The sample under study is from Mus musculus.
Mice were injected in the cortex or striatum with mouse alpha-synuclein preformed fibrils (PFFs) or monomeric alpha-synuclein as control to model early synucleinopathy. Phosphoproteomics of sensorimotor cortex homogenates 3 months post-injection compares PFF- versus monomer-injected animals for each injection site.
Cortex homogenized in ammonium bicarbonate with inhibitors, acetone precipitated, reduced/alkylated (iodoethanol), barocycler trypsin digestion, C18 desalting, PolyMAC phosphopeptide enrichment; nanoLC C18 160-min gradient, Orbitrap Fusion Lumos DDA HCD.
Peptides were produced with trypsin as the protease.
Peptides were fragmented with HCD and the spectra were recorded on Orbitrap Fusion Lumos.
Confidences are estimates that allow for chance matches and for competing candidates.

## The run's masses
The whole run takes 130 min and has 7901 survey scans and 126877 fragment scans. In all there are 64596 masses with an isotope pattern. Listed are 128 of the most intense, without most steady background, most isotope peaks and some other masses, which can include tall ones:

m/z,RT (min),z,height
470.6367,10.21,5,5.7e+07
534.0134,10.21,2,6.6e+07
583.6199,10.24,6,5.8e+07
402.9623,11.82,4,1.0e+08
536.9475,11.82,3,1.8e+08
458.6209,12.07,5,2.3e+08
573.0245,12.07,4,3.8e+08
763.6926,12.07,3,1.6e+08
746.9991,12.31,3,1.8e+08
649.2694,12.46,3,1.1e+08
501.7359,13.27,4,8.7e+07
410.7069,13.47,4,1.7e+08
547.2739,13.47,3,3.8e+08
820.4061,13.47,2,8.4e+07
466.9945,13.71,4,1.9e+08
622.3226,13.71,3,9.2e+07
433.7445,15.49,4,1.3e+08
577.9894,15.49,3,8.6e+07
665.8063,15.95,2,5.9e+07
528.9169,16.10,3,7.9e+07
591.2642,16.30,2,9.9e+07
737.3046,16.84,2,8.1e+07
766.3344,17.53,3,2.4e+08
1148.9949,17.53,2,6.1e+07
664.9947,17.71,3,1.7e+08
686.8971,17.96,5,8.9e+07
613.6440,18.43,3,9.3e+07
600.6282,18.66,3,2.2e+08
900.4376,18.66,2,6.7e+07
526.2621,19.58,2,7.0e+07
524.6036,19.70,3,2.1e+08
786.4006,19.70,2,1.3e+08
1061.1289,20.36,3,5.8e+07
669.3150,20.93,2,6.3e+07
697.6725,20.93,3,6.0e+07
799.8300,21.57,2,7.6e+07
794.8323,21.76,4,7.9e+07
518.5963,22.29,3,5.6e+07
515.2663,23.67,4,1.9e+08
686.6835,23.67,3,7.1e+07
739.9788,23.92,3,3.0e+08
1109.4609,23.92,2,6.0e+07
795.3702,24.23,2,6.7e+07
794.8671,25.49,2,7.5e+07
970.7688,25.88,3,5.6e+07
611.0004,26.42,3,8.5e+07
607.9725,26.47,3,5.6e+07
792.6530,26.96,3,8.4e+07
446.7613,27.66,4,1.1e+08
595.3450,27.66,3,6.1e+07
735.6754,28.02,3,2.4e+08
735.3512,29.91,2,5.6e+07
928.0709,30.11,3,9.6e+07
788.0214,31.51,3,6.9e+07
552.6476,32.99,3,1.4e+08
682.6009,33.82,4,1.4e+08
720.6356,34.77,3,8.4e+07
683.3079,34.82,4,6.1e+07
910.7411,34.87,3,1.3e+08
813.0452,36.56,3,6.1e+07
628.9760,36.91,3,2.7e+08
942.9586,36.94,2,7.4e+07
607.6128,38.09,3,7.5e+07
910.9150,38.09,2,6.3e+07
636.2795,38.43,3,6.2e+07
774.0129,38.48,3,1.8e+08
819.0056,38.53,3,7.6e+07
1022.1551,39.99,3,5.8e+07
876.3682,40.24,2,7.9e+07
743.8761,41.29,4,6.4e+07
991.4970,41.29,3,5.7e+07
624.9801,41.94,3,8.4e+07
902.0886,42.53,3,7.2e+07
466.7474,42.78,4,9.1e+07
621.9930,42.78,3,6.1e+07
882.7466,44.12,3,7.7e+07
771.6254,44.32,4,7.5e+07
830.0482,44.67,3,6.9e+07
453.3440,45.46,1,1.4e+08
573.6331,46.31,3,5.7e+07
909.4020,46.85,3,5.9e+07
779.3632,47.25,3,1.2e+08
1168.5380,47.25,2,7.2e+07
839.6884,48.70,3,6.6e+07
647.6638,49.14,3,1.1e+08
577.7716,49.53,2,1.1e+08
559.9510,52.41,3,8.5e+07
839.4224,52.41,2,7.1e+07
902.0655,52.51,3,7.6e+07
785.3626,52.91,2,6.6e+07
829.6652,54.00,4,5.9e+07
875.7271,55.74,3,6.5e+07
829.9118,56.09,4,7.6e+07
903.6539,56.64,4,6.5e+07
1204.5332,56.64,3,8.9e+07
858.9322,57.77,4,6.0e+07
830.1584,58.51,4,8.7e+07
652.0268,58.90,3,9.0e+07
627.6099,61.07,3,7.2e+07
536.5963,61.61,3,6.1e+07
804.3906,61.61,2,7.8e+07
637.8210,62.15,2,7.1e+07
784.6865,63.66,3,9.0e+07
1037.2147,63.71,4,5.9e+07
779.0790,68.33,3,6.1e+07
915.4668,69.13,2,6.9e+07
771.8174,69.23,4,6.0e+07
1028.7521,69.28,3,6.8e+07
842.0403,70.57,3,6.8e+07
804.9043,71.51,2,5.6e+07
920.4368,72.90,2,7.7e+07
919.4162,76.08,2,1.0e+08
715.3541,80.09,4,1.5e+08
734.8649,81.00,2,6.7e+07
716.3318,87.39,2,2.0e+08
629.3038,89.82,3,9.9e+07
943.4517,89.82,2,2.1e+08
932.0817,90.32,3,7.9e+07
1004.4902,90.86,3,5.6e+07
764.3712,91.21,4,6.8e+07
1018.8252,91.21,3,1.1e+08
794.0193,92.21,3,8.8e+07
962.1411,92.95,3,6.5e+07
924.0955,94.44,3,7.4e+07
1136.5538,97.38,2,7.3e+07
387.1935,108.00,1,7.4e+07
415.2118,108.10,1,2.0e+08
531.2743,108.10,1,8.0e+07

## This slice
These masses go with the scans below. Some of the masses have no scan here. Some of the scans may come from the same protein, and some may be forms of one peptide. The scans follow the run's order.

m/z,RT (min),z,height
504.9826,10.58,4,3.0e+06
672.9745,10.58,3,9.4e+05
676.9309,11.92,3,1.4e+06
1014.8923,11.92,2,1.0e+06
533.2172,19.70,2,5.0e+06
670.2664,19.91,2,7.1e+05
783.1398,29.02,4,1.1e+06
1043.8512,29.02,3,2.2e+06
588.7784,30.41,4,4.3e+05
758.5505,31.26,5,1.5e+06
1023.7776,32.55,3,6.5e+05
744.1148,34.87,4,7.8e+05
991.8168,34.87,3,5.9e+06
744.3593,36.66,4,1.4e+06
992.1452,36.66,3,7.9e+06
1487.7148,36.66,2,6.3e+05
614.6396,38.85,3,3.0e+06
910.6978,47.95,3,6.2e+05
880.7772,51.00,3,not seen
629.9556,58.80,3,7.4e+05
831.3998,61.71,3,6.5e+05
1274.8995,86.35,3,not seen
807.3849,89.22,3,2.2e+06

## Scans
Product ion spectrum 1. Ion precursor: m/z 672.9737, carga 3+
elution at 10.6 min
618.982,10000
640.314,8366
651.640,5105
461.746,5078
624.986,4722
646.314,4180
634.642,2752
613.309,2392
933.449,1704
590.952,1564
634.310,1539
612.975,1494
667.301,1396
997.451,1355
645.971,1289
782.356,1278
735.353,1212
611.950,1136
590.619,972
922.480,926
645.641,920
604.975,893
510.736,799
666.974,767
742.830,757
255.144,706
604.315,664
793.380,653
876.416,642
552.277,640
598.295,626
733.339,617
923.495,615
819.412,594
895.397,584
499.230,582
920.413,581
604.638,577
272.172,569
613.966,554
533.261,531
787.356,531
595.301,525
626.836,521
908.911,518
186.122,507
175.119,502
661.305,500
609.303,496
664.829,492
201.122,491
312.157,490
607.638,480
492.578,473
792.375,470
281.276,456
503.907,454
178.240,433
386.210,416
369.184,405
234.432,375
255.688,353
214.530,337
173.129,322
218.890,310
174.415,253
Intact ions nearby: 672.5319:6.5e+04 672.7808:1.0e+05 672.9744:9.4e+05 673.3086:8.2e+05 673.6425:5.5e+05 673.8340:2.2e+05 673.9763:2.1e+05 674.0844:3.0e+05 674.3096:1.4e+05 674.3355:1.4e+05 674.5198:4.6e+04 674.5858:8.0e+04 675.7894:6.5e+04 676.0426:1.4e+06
Fragment annotation: [(175.119, "y1"), (272.172, "y2"), (386.210, "y3"), (997.451, "y8"), (499.230, "y8^2"), (787.356, "y12^2"), (908.911, "y14^2"), (201.122, "b2"), (510.736, "b8^2"), (742.830, "b12^2"), (255.144, "y2-17"), (369.184, "y3-17"), (598.295, "y5-64"), (735.353, "y6-64"), (933.449, "y8-64"), (312.157, "b3-18"), (922.480, "b8-98"), (461.746, "b8-98^2"), (173.129, "a2"), (640.314, "precursor-98^3"), (651.640, "precursor-64^3"), (666.974, "precursor-18^3"), (667.301, "precursor-17^3")]
Hits:
1. ISENPRRS[Phospho]PTHEM[Oxidation]NPR (90%)

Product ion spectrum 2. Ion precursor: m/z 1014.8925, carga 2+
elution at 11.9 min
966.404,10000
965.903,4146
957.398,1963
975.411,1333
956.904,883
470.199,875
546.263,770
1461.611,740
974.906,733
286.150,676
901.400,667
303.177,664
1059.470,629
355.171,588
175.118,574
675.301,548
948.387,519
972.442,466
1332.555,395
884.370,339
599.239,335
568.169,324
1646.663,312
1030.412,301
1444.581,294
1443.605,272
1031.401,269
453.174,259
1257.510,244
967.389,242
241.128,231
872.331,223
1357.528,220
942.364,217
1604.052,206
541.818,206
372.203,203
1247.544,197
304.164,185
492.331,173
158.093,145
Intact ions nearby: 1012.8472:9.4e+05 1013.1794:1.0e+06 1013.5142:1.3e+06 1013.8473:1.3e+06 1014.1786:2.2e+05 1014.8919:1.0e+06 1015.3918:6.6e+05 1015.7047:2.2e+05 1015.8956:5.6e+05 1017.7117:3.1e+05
Fragment annotation: [(175.118, "y1"), (303.177, "y3"), (546.263, "y6"), (675.301, "y7"), (901.400, "y9"), (972.442, "y10"), (1059.470, "y11"), (1332.555, "y14"), (1461.611, "y15"), (872.331, "y17^2"), (286.150, "b2"), (568.169, "b4"), (158.093, "y1-17"), (884.370, "y9-17"), (1443.605, "y15-18"), (1444.581, "y15-17"), (355.171, "b3-98"), (470.199, "b4-98"), (599.239, "b5-98"), (1030.412, "b10-98"), (965.903, "precursor-98^2")]
Hits:
1. RES[Phospho]DESGESAPEEGGEGAR (99%)

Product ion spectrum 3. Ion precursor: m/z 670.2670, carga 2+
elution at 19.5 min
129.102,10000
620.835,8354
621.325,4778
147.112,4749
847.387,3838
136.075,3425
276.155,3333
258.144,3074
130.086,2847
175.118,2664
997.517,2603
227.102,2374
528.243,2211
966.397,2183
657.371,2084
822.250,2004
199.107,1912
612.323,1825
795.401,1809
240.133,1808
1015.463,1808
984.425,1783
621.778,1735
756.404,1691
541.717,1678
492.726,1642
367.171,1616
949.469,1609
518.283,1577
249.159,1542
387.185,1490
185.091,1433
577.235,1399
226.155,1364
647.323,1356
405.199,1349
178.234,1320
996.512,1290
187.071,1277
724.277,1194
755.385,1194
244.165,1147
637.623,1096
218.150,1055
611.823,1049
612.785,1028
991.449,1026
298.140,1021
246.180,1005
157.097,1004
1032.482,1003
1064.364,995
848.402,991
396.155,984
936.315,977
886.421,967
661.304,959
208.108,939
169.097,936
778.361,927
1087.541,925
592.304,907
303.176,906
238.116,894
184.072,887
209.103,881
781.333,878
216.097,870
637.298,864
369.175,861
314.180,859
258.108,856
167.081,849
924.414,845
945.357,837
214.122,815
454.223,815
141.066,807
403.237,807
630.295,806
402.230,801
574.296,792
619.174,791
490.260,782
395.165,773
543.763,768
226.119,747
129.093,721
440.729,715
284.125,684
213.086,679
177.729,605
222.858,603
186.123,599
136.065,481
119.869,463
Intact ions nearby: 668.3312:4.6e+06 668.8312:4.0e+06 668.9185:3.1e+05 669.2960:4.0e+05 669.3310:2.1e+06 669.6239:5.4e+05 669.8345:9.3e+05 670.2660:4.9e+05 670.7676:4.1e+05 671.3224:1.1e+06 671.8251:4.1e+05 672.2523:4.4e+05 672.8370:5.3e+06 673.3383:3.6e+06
Fragment annotation: [(147.112, "y1"), (276.155, "y2"), (405.199, "y3"), (518.283, "y4"), (647.323, "y5"), (778.361, "y6"), (945.357, "y7"), (541.717, "y8^2"), (577.235, "y9^2"), (187.071, "b2"), (258.108, "b3"), (395.165, "b4"), (822.250, "b7"), (1064.364, "b9"), (129.102, "y1-18"), (130.086, "y1-17"), (258.144, "y2-18"), (387.185, "y3-18"), (630.295, "y5-17"), (847.387, "y7-98"), (492.726, "y8-98^2"), (528.243, "y9-98^2"), (724.277, "b7-98"), (966.397, "b9-98"), (367.171, "a4")]
Hits:
1. ADAHS[Phospho]MELEEK (99%)

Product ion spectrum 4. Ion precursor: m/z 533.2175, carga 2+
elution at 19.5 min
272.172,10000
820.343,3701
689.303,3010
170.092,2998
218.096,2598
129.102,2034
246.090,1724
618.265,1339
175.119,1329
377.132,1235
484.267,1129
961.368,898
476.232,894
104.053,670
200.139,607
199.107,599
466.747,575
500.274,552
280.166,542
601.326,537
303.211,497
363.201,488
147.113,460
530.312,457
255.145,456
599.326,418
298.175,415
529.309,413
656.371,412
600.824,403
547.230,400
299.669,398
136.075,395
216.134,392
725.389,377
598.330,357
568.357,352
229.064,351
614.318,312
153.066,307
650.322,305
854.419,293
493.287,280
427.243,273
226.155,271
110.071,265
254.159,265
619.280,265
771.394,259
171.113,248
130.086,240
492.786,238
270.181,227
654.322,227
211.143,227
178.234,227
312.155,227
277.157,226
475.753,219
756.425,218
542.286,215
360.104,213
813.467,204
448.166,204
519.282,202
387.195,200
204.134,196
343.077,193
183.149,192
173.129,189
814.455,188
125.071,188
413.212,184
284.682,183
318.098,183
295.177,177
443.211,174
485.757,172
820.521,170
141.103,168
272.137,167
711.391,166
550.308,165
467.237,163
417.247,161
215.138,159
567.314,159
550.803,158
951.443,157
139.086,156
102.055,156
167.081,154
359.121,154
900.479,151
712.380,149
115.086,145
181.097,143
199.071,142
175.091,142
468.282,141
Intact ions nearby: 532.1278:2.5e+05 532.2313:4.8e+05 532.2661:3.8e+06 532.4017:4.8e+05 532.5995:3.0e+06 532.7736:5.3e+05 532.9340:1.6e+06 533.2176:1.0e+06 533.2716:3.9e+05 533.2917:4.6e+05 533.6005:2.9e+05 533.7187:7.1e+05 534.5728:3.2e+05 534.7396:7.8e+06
Fragment annotation: [(175.119, "y1"), (272.172, "y2"), (387.195, "y3"), (547.230, "y4"), (618.265, "y5"), (689.303, "y6"), (820.343, "y7"), (246.090, "b2"), (377.132, "b3"), (448.166, "b4"), (254.159, "y2-18"), (255.145, "y2-17"), (229.064, "b2-17"), (359.121, "b3-18"), (360.104, "b3-17"), (218.096, "a2"), (104.053, "imm(M)")]
Hits:
1. NMMAAC[Carbamidomethyl]DPR (99%)

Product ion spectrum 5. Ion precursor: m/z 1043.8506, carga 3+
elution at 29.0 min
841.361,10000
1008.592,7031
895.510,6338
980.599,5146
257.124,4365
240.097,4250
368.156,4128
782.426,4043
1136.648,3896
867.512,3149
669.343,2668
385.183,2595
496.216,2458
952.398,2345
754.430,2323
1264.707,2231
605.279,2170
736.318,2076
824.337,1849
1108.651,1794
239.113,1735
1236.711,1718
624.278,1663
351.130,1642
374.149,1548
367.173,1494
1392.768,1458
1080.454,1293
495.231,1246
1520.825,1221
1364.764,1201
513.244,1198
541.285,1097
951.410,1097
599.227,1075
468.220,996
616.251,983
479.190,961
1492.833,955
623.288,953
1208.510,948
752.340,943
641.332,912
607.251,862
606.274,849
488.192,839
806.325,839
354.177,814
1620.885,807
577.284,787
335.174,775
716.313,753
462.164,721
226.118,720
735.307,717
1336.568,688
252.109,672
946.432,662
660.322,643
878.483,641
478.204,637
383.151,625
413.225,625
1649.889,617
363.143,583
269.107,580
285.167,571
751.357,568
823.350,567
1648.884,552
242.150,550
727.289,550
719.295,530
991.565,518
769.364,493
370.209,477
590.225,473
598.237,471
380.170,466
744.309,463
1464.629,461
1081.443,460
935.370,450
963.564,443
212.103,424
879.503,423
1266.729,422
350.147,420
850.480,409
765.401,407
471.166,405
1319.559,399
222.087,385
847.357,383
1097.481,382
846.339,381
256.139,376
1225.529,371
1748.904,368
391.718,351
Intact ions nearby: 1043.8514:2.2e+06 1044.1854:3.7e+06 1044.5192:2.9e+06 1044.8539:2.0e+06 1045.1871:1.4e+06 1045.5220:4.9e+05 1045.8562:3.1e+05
Fragment annotation: [(374.149, "y3"), (488.192, "y4"), (616.251, "y5"), (744.309, "y6"), (841.361, "y7"), (1097.481, "y9"), (1225.529, "y10"), (285.167, "b2"), (413.225, "b3"), (541.285, "b4"), (669.343, "b5"), (335.174, "b5^2"), (782.426, "b6"), (391.718, "b6^2"), (895.510, "b7"), (1008.592, "b8"), (1136.648, "b9"), (1264.707, "b10"), (1392.768, "b11"), (1520.825, "b12"), (1648.884, "b13"), (471.166, "y4-17"), (598.237, "y5-18"), (599.227, "y5-17"), (727.289, "y6-17"), (823.350, "y7-18"), (824.337, "y7-17"), (951.410, "y8-18"), (952.398, "y8-17"), (1080.454, "y9-17"), (1208.510, "y10-17"), (1336.568, "y11-17"), (1464.629, "y12-17"), (765.401, "b6-17"), (878.483, "b7-17"), (991.565, "b8-17"), (754.430, "a6"), (867.512, "a7"), (980.599, "a8"), (1108.651, "a9"), (1236.711, "a10"), (1492.833, "a12"), (1620.885, "a13"), (226.118, "int QP"), (242.150, "int QL"), (252.109, "int NH"), (257.124, "int QQ"), (269.107, "int HM"), (354.177, "int QQP"), (370.209, "int QQL"), (380.170, "int QNH"), (383.151, "int NHM"), (385.183, "int QQQ"), (468.220, "int PQQN"), (513.244, "int QQQQ"), (605.279, "int PQQNH"), (736.318, "int PQQNHM"), (1649.889, "b13 13C")]
Hits:
1. RQQQQLLIQQQQQQQQQQPQQNHMS (99%)

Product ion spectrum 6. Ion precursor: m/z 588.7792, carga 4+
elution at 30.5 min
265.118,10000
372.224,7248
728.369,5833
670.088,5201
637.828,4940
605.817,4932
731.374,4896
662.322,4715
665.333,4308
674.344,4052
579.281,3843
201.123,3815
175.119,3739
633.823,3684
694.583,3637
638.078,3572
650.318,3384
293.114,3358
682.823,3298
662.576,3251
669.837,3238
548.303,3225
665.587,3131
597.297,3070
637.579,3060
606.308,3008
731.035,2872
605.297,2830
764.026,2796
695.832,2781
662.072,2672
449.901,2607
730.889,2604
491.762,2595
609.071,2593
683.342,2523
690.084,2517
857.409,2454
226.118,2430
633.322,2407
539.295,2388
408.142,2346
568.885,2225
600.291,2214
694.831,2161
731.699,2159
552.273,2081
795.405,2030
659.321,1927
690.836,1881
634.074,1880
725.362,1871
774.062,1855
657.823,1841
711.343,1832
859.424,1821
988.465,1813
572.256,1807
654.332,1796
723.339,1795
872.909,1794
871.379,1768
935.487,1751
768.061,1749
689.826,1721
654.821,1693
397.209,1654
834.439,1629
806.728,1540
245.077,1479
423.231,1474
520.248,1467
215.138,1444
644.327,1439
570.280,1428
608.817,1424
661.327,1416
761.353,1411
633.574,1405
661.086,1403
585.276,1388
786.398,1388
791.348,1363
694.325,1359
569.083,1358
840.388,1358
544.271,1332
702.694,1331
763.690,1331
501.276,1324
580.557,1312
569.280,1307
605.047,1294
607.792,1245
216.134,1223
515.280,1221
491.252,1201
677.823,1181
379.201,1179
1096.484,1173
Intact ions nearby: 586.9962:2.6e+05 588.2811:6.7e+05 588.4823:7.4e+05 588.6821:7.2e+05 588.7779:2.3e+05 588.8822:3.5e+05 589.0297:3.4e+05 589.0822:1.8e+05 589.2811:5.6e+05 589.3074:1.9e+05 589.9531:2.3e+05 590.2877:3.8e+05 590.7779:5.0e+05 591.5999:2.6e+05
Fragment annotation: [(728.369, "y6"), (857.409, "y7"), (988.465, "y8"), (372.224, "b3"), (682.823, "b12^2"), (597.297, "y5-17"), (711.343, "y6-17"), (840.388, "y7-17"), (226.118, "b2-18"), (216.134, "a2")]
Hits:
1. DKKS[Phospho]PLIESTANMENNQPQK (55%)
2. something unlisted (45%)

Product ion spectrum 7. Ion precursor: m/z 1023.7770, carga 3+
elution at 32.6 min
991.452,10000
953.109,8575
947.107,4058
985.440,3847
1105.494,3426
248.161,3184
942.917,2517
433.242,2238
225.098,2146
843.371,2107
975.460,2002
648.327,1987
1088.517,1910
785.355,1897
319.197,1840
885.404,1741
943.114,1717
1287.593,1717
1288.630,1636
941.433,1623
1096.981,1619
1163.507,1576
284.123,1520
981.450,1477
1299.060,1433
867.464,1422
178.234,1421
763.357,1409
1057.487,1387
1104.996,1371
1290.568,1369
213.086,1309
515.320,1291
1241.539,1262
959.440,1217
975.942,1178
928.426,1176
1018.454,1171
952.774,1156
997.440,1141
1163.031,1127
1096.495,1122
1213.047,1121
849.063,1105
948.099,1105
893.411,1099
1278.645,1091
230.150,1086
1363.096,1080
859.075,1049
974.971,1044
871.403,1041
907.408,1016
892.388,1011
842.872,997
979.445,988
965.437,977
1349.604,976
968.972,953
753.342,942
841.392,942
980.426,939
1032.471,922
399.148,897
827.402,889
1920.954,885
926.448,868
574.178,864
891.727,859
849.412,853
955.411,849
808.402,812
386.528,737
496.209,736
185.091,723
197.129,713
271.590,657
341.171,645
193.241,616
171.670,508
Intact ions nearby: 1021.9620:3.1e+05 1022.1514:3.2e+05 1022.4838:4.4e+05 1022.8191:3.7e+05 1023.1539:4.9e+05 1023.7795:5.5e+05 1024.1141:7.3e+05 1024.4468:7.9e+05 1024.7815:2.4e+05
Fragment annotation: [(248.161, "y2"), (433.242, "y4"), (648.327, "y6"), (763.357, "y7"), (892.388, "y8"), (991.452, "y9"), (1088.517, "y10"), (1287.593, "y13"), (213.086, "b2"), (284.123, "b3"), (399.148, "b4"), (230.150, "y2-18"), (785.355, "b15-98^2"), (842.872, "b16-98^2"), (1104.996, "b22-98^2"), (185.091, "a2"), (1105.494, "b22-98^2 13C")]
Hits:
1. DPADAS[Phospho]GTRWASSREDAGAPVEDSQGQTK (50%)
2. DPADASGTRWAS[Phospho]SREDAGAPVEDSQGQTK (15%)
3. DPADASGTRWASS[Phospho]REDAGAPVEDSQGQTK (15%)
4. DPADASGT[Phospho]RWASSREDAGAPVEDSQGQTK (10%)

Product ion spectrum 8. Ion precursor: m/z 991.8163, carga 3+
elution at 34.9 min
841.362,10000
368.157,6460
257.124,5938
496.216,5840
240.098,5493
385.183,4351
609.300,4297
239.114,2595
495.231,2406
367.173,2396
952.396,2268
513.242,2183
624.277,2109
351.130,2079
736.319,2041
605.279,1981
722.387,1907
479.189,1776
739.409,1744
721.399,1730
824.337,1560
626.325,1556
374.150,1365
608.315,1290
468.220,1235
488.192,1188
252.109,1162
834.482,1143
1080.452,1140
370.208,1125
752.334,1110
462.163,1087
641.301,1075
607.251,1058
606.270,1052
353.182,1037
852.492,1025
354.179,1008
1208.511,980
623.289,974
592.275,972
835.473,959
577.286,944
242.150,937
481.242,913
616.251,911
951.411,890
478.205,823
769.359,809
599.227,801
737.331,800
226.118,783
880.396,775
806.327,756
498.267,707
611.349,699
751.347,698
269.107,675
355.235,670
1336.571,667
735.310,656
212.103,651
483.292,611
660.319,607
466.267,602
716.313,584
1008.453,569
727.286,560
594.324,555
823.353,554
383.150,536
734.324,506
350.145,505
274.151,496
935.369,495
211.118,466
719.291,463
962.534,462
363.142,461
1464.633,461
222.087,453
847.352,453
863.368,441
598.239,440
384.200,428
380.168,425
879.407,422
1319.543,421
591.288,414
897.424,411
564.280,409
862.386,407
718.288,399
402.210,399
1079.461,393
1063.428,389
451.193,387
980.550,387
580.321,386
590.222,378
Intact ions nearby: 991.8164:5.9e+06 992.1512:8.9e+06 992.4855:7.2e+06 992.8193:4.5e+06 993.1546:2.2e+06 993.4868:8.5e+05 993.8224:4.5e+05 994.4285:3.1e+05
Compared with scan 5, this peptide measures about 156.10 Da lighter. The peaks in common include scan 5's y3, y4, y5 and y7. Shifted by that mass: scan 5's b3 to 257.124 (b2 here), b4 to 385.183 (b3 here), b5 to 513.242 (b4 here), b6 to 626.325 (b5 here), b7 to 739.409 (b6 here).
Fragment annotation: [(374.150, "y3"), (488.192, "y4"), (616.251, "y5"), (841.362, "y7"), (257.124, "b2"), (385.183, "b3"), (513.242, "b4"), (626.325, "b5"), (739.409, "b6"), (852.492, "b7"), (980.550, "b8"), (598.239, "y5-18"), (599.227, "y5-17"), (727.286, "y6-17"), (823.353, "y7-18"), (824.337, "y7-17"), (951.411, "y8-18"), (952.396, "y8-17"), (1079.461, "y9-18"), (1080.452, "y9-17"), (1208.511, "y10-17"), (1336.571, "y11-17"), (1464.633, "y12-17"), (239.114, "b2-18"), (240.098, "b2-17"), (367.173, "b3-18"), (368.157, "b3-17"), (495.231, "b4-18"), (496.216, "b4-17"), (608.315, "b5-18"), (609.300, "b5-17"), (721.399, "b6-18"), (722.387, "b6-17"), (834.482, "b7-18"), (835.473, "b7-17"), (962.534, "b8-18"), (226.118, "int QP"), (242.150, "int QL"), (252.109, "int NH"), (269.107, "int HM"), (354.179, "int QQP"), (355.235, "int QLL"), (370.208, "int QQL"), (380.168, "int QNH"), (383.150, "int NHM"), (468.220, "int PQQN"), (483.292, "int QQLL"), (498.267, "int QQQL"), (605.279, "int PQQNH"), (736.319, "int PQQNHM")]
Hits:
1. QQQQLLIQQQQQQQQQQPQQNHMS (90%)

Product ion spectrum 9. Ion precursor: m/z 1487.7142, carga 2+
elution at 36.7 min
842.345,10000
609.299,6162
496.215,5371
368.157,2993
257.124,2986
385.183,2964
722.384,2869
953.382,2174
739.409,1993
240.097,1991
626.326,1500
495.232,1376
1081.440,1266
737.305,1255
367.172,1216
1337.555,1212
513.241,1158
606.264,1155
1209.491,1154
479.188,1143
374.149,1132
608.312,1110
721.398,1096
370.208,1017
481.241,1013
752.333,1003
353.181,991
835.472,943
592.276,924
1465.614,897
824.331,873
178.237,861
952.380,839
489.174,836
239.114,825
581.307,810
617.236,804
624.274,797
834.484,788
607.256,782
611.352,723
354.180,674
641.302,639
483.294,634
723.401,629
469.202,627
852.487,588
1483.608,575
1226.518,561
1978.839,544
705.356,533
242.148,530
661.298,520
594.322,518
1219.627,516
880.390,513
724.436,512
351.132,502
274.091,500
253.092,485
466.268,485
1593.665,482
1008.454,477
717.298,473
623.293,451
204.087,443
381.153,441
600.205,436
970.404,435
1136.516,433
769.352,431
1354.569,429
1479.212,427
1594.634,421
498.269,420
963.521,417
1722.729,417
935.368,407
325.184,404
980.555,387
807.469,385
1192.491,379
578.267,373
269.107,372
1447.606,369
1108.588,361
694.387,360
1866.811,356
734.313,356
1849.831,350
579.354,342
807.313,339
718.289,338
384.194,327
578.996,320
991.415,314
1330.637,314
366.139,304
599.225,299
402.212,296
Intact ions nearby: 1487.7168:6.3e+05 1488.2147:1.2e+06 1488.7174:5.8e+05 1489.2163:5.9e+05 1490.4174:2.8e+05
Relative to scan 8, the neutral mass is about 0.99 Da heavier. The peaks in common include that scan's b2, b3, b4, b5, b6, b7, b8 and y3. Shifted by that mass: scan 8's y4 to 489.174, y5 to 617.236, y7 to 842.345.
Fragment annotation: [(374.149, "y3"), (489.174, "y4"), (617.236, "y5"), (842.345, "y7"), (970.404, "y8"), (1226.518, "y10"), (1354.569, "y11"), (1866.811, "y15"), (257.124, "b2"), (385.183, "b3"), (513.241, "b4"), (626.326, "b5"), (739.409, "b6"), (852.487, "b7"), (980.555, "b8"), (599.225, "y5-18"), (600.205, "y5-17"), (824.331, "y7-18"), (953.382, "y8-17"), (1081.440, "y9-17"), (1209.491, "y10-17"), (1337.555, "y11-17"), (1465.614, "y12-17"), (1593.665, "y13-17"), (239.114, "b2-18"), (240.097, "b2-17"), (367.172, "b3-18"), (368.157, "b3-17"), (495.232, "b4-18"), (496.215, "b4-17"), (608.312, "b5-18"), (609.299, "b5-17"), (721.398, "b6-18"), (722.384, "b6-17"), (834.484, "b7-18"), (835.472, "b7-17"), (963.521, "b8-17"), (1219.627, "b10-17"), (1479.212, "precursor-17^2"), (242.148, "int QL"), (253.092, "int N[Deamidated]H"), (269.107, "int HM"), (370.208, "int QQL"), (381.153, "int QN[Deamidated]H"), (469.202, "int PQQN[Deamidated]"), (483.294, "int QQLL"), (498.269, "int QQQL"), (606.264, "int PQQN[Deamidated]H"), (737.305, "int PQQN[Deamidated]HM")]
Hits:
1. QQQQLLIQQQQQQQQQQPQQN[Deamidated]HMS (98%)

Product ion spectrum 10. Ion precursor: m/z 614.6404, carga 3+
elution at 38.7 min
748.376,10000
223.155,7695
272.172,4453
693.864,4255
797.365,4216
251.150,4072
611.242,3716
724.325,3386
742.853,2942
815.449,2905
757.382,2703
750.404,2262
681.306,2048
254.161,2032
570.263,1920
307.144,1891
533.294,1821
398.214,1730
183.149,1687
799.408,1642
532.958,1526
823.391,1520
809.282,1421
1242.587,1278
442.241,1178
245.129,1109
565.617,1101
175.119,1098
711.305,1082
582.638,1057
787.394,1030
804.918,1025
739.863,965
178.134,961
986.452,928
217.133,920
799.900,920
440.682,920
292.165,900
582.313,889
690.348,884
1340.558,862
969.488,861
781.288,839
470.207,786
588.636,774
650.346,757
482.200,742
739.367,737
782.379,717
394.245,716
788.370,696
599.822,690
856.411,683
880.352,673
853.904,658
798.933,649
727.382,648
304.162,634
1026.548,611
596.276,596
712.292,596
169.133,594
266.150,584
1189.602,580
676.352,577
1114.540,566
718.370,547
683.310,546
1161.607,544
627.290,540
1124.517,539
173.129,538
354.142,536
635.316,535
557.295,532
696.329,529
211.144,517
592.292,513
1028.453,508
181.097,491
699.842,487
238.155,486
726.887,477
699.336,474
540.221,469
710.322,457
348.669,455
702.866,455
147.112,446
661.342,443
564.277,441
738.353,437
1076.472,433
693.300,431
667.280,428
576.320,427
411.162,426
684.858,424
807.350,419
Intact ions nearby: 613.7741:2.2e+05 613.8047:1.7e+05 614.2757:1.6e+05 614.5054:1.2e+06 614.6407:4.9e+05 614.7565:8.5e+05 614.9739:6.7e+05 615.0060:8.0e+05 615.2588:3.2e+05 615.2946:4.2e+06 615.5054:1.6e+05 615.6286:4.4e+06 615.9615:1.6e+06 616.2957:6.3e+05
Fragment annotation: [(175.119, "y1"), (304.162, "y2"), (690.348, "y5"), (787.394, "y6"), (699.336, "y11^2"), (742.853, "y12^2"), (565.617, "y14^3"), (245.129, "b2"), (856.411, "y7-98"), (599.822, "y10-98^2"), (650.346, "y11-98^2"), (693.864, "y12-98^2"), (750.404, "y13-98^2"), (798.933, "y14-98^2"), (217.133, "a2"), (699.842, "y11^2 13C")]
Hits:
1. FPISTTKIS[Phospho]PKEEER (95%)

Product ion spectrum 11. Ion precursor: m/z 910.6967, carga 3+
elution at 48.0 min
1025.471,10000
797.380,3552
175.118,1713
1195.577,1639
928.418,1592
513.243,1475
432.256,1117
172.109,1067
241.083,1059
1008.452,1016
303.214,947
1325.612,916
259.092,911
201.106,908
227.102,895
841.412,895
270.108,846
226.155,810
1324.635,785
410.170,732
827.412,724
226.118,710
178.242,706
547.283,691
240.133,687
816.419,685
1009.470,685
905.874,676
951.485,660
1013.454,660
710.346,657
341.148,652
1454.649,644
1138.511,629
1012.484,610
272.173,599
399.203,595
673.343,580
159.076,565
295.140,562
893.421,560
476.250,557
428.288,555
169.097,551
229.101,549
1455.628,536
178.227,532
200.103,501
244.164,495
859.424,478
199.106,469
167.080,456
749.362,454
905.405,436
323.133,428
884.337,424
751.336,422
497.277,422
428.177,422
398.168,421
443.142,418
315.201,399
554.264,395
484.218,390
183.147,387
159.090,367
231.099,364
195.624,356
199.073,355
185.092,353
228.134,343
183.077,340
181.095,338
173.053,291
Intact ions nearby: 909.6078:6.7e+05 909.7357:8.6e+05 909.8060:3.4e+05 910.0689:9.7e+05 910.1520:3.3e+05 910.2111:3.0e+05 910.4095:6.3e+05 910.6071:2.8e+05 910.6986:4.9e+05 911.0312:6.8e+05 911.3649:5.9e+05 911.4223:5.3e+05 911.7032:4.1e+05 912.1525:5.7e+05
Fragment annotation: [(175.118, "y1"), (303.214, "y2"), (432.256, "y3"), (547.283, "y4"), (710.346, "y5"), (797.380, "y6"), (928.418, "y7"), (1025.471, "y8"), (513.243, "y8^2"), (1195.577, "y10"), (200.103, "b2"), (1008.452, "y8-17"), (183.077, "b2-17"), (270.108, "b3-17"), (341.148, "b4-17"), (428.177, "b5-17"), (172.109, "a2"), (159.076, "int AS"), (201.106, "int PM-28"), (229.101, "int PM"), (231.099, "int EE-28"), (241.083, "int EE-18"), (259.092, "int EE"), (399.203, "int GLPM")]
Hits:
1. QASASYDS[Phospho]EEEEEGLPMSYDEKR (45%)
2. QASASY[Phospho]DSEEEEEGLPMSYDEKR (45%)
3. QASAS[Phospho]YDSEEEEEGLPMSYDEKR (10%)

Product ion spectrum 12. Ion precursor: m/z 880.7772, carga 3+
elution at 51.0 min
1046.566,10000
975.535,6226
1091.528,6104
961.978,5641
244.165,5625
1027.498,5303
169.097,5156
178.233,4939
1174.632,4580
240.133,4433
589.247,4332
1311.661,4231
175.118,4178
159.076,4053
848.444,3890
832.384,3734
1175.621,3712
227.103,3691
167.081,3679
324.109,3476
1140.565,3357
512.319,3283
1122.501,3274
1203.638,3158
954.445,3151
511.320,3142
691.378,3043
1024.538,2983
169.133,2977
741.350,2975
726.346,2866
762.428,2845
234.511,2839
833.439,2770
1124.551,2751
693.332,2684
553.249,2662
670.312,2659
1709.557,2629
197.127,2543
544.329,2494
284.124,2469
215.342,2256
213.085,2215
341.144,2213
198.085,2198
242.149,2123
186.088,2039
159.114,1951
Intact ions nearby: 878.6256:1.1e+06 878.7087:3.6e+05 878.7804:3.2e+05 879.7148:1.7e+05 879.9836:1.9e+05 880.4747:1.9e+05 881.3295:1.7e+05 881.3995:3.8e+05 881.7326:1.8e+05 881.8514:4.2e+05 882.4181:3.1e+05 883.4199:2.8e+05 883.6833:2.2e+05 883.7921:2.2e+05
Fragment annotation: [(175.118, "y1"), (544.329, "y4"), (691.378, "y5"), (762.428, "y6"), (975.535, "y9"), (1046.566, "y10"), (1174.632, "y11"), (848.444, "y15^2"), (324.109, "b2"), (832.384, "b7"), (589.247, "b5-18")]
Hits:
1. RS[Phospho]PVSPQLQQQHQAAAAAFLQQR (70%)
2. RSPVS[Phospho]PQLQQQHQAAAAAFLQQR (20%)

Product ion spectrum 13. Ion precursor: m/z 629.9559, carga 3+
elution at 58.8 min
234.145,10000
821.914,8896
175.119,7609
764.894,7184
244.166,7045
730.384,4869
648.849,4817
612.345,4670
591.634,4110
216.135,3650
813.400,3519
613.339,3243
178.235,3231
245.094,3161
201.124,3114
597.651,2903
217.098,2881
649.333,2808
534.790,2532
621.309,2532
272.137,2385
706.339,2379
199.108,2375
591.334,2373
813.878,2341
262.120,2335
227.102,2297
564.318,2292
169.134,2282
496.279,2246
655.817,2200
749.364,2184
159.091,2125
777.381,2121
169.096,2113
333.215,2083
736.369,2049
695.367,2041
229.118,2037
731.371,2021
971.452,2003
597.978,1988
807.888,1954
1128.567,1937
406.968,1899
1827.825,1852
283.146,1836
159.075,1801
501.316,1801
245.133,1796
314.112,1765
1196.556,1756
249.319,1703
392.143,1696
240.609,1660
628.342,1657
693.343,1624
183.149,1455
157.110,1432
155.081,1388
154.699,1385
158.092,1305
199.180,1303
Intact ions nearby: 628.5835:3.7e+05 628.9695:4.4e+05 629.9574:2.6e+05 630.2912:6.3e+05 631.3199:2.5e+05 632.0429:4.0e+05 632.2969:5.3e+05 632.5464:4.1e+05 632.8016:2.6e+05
Fragment annotation: [(234.145, "y2"), (333.215, "y3"), (496.279, "y4"), (534.790, "y9^2"), (591.334, "y10^2"), (648.849, "y11^2"), (730.384, "y12^2"), (813.878, "y13^2"), (262.120, "b2"), (216.135, "y2-18"), (764.894, "y13-98^2"), (821.914, "y14-98^2"), (245.094, "b2-17")]
Hits:
1. FNS[Phospho]YDISRDTLYVSK (99%)

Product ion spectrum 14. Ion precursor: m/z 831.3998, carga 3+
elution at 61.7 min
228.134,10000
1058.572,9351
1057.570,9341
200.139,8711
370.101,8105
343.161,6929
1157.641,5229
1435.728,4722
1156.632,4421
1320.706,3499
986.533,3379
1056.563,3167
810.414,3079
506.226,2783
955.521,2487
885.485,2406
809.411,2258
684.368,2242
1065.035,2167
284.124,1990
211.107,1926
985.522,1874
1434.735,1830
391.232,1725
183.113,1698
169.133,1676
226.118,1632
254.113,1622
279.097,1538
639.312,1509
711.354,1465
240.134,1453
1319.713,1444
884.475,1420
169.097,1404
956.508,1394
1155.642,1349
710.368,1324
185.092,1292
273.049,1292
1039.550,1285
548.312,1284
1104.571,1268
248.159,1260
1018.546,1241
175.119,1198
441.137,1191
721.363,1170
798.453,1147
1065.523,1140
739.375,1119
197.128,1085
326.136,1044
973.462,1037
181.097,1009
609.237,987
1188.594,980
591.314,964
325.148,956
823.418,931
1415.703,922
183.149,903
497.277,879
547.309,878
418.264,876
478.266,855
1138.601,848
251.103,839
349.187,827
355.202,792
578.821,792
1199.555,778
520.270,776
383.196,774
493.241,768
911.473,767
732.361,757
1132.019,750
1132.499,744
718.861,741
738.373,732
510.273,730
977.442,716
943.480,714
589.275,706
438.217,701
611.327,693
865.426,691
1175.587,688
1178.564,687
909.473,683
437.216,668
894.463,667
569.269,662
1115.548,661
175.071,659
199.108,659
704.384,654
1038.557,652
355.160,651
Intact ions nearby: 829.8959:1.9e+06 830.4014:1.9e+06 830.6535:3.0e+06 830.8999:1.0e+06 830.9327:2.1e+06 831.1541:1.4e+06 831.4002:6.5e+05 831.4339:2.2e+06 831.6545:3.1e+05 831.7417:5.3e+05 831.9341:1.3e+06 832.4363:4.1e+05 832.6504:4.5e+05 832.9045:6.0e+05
Fragment annotation: [(175.119, "y1"), (885.485, "y9"), (986.533, "y10"), (1115.548, "y11"), (228.134, "b2"), (349.187, "y7-18^2"), (211.107, "b2-17"), (865.426, "b7-17"), (200.139, "a2")]
Hits:
1. VQLM[Oxidation]HKEQTVS[Phospho]ETLGPSGEAVR (45%)
2. VQLM[Oxidation]HKEQT[Phospho]VSETLGPSGEAVR (15%)
3. something unlisted (40%)
Likely interfering peptide: NLDYVATSIHEAVTK/2 at m/z 830.93, with y2 248.159, b3 343.161, y4 418.264, b4 506.226, y5 547.309, y6 684.368, y10 1056.563, y11 1155.642

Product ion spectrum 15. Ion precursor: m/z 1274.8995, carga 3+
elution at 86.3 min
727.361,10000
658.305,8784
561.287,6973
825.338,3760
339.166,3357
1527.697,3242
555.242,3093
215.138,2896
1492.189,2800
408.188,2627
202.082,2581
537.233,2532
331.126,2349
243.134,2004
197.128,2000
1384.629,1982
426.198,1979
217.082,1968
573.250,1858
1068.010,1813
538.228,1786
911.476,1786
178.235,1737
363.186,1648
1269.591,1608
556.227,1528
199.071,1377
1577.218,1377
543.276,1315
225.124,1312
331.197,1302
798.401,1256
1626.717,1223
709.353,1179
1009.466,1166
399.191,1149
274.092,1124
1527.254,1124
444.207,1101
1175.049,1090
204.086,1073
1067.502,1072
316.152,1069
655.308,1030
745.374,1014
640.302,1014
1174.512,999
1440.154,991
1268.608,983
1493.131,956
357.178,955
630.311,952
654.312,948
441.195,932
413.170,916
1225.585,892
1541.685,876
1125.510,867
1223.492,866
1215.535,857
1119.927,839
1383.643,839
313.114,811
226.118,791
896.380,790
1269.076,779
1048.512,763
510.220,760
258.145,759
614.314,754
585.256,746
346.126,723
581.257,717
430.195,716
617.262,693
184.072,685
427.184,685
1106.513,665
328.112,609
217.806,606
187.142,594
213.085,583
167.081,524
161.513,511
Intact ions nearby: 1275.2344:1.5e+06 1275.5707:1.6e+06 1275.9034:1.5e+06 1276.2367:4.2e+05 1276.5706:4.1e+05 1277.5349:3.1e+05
Fragment annotation: [(363.186, "y3"), (561.287, "y5"), (825.338, "y7"), (413.170, "y7^2"), (896.380, "y8"), (1009.466, "y9"), (243.134, "b2"), (357.178, "b3"), (444.207, "b4"), (573.250, "b5"), (258.145, "y2-18"), (543.276, "y5-18"), (630.311, "y6-98"), (727.361, "y7-98"), (798.401, "y8-98"), (911.476, "y9-98"), (1067.502, "y19-98^2"), (1268.608, "y23-98^2"), (1383.643, "y25-98^2"), (225.124, "b2-18"), (339.166, "b3-18"), (426.198, "b4-18"), (427.184, "b4-17"), (555.242, "b5-18"), (556.227, "b5-17"), (654.312, "b6-18"), (215.138, "a2"), (184.072, "int NS-18"), (199.071, "int SE-18"), (202.082, "int NS"), (217.082, "int SE"), (226.118, "int PQ"), (313.114, "int NSE-18"), (316.152, "int SEV"), (331.126, "int NSE"), (430.195, "int NSEV"), (1068.010, "y19-98^2 13C")]
Hits:
1. ELNSEVASETESTVDSEFSRPQFEDLAPS[Phospho]PTSEK (90%)

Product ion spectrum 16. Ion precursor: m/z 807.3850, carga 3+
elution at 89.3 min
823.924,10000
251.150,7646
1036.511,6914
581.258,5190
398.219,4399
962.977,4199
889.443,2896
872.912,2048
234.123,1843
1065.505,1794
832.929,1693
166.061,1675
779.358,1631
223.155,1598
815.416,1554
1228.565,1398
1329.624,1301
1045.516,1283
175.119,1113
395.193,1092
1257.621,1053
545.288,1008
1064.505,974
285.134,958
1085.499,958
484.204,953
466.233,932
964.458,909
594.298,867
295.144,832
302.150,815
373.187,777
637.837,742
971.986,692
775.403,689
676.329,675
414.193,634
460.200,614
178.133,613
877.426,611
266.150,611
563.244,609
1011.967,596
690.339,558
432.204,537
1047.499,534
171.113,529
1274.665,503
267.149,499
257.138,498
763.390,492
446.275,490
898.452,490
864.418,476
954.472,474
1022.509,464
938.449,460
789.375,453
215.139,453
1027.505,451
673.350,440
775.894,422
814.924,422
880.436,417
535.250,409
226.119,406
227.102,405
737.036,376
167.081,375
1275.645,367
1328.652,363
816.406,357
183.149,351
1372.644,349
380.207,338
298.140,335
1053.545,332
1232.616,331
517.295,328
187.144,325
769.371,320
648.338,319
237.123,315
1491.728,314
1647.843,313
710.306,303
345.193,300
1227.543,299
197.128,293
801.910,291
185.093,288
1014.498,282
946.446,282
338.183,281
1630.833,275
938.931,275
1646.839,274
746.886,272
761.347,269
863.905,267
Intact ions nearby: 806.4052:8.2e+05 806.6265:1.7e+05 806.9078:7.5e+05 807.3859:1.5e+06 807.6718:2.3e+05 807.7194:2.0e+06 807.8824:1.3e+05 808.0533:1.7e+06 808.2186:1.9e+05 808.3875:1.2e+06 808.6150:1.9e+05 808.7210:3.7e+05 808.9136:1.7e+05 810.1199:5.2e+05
Fragment annotation: [(175.119, "y1"), (338.183, "y2"), (594.298, "y4"), (1372.644, "y11"), (872.912, "y15^2"), (1011.967, "y17^2"), (1085.499, "y18^2"), (251.150, "b2"), (398.219, "b3"), (545.288, "b4"), (676.329, "b5"), (877.426, "y7-17"), (964.458, "y8-17"), (1274.665, "y11-98"), (637.837, "y11-98^2"), (673.350, "y12-98^2"), (746.886, "y13-98^2"), (775.403, "y14-98^2"), (1646.839, "y15-98"), (823.924, "y15-98^2"), (863.905, "y15-18^2"), (889.443, "y16-98^2"), (962.977, "y17-98^2"), (1036.511, "y18-98^2"), (380.207, "b3-18"), (223.155, "a2"), (517.295, "a4"), (257.138, "int HF-28"), (267.149, "int FF-28"), (285.134, "int HF"), (295.144, "int FF"), (302.150, "int PGF"), (373.187, "int PGFA"), (432.204, "int HFF"), (563.244, "int HFFM"), (1647.843, "y15-98 13C")]
Hits:
1. LHFFMPGFAPLT[Phospho]SRGSQQYR (40%)
2. LHFFMPGFAPLTS[Phospho]RGSQQYR (30%)
3. LHFFMPGFAPLTSRGS[Phospho]QQYR (25%)

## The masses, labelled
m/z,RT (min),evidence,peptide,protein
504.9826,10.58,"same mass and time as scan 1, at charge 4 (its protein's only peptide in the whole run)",ISENPRRS[Phospho]PTHEM[Oxidation]NPR,Opalin (rests on one peptide)
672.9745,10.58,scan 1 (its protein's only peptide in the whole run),ISENPRRS[Phospho]PTHEM[Oxidation]NPR,Opalin (rests on one peptide)
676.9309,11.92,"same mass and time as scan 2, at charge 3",RES[Phospho]DESGESAPEEGGEGAR,Atg9a
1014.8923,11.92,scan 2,RES[Phospho]DESGESAPEEGGEGAR,Atg9a
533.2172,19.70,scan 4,NMMAAC[Carbamidomethyl]DPR,Tubb5 (or a close relative)
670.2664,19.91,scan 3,ADAHS[Phospho]MELEEK,Chgb
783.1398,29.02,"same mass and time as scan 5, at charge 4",RQQQQLLIQQQQQQQQQQPQQNHMS,Lin7a
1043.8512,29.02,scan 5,RQQQQLLIQQQQQQQQQQPQQNHMS,Lin7a
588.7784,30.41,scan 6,DKKS[Phospho]PLIESTANMENNQPQK (uncertain),"Ppp1r12a, if the peptide is right"
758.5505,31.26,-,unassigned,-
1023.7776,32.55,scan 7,DPADAS[Phospho]GTRWASSREDAGAPVEDSQGQTK (site uncertain),Chgb
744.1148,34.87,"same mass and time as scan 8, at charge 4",QQQQLLIQQQQQQQQQQPQQNHMS,Lin7a
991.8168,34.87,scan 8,QQQQLLIQQQQQQQQQQPQQNHMS,Lin7a
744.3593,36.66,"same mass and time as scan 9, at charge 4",QQQQLLIQQQQQQQQQQPQQN[Deamidated]HMS,Lin7a
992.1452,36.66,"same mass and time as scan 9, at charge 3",QQQQLLIQQQQQQQQQQPQQN[Deamidated]HMS,Lin7a
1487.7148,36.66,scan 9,QQQQLLIQQQQQQQQQQPQQN[Deamidated]HMS,Lin7a
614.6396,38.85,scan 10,FPISTTKIS[Phospho]PKEEER,Ppp1r12a
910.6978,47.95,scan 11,QASASYDS[Phospho]EEEEEGLPMSYDEKR (site uncertain),Brd3
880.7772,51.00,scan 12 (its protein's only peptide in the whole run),RS[Phospho]PVSPQLQQQHQAAAAAFLQQR (site uncertain),Cpeb2 (rests on one peptide)
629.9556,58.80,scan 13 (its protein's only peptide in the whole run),FNS[Phospho]YDISRDTLYVSK,Dennd5a (rests on one peptide)
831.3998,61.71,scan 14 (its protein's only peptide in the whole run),VQLM[Oxidation]HKEQTVS[Phospho]ETLGPSGEAVR (only a guess),"Fam83h, if the peptide is right (rests on one peptide)"
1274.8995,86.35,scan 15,ELNSEVASETESTVDSEFSRPQFEDLAPS[Phospho]PTSEK,Dtna
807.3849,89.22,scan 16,LHFFMPGFAPLT[Phospho]SRGSQQYR (site uncertain),Tubb5 (or a close relative)

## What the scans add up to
- Scans 3 and 7: 2 peptides of Secretogranin-1 (Chgb, P16014). These scans cover residues 88-116 and 216-226 of its 677 residues.
- Scans 4 and 16: 2 peptides of Tubulin beta-5 chain (Tubb5, P99024). These scans cover residues 263-282 and 298-306 of its 444 residues. Each could also come from a close relative.
- Scans 5, 8 and 9: 2 peptides of Protein lin-7 homolog A (Lin7a, Q8JZS0). These scans cover residues 209-233 of its 233 residues.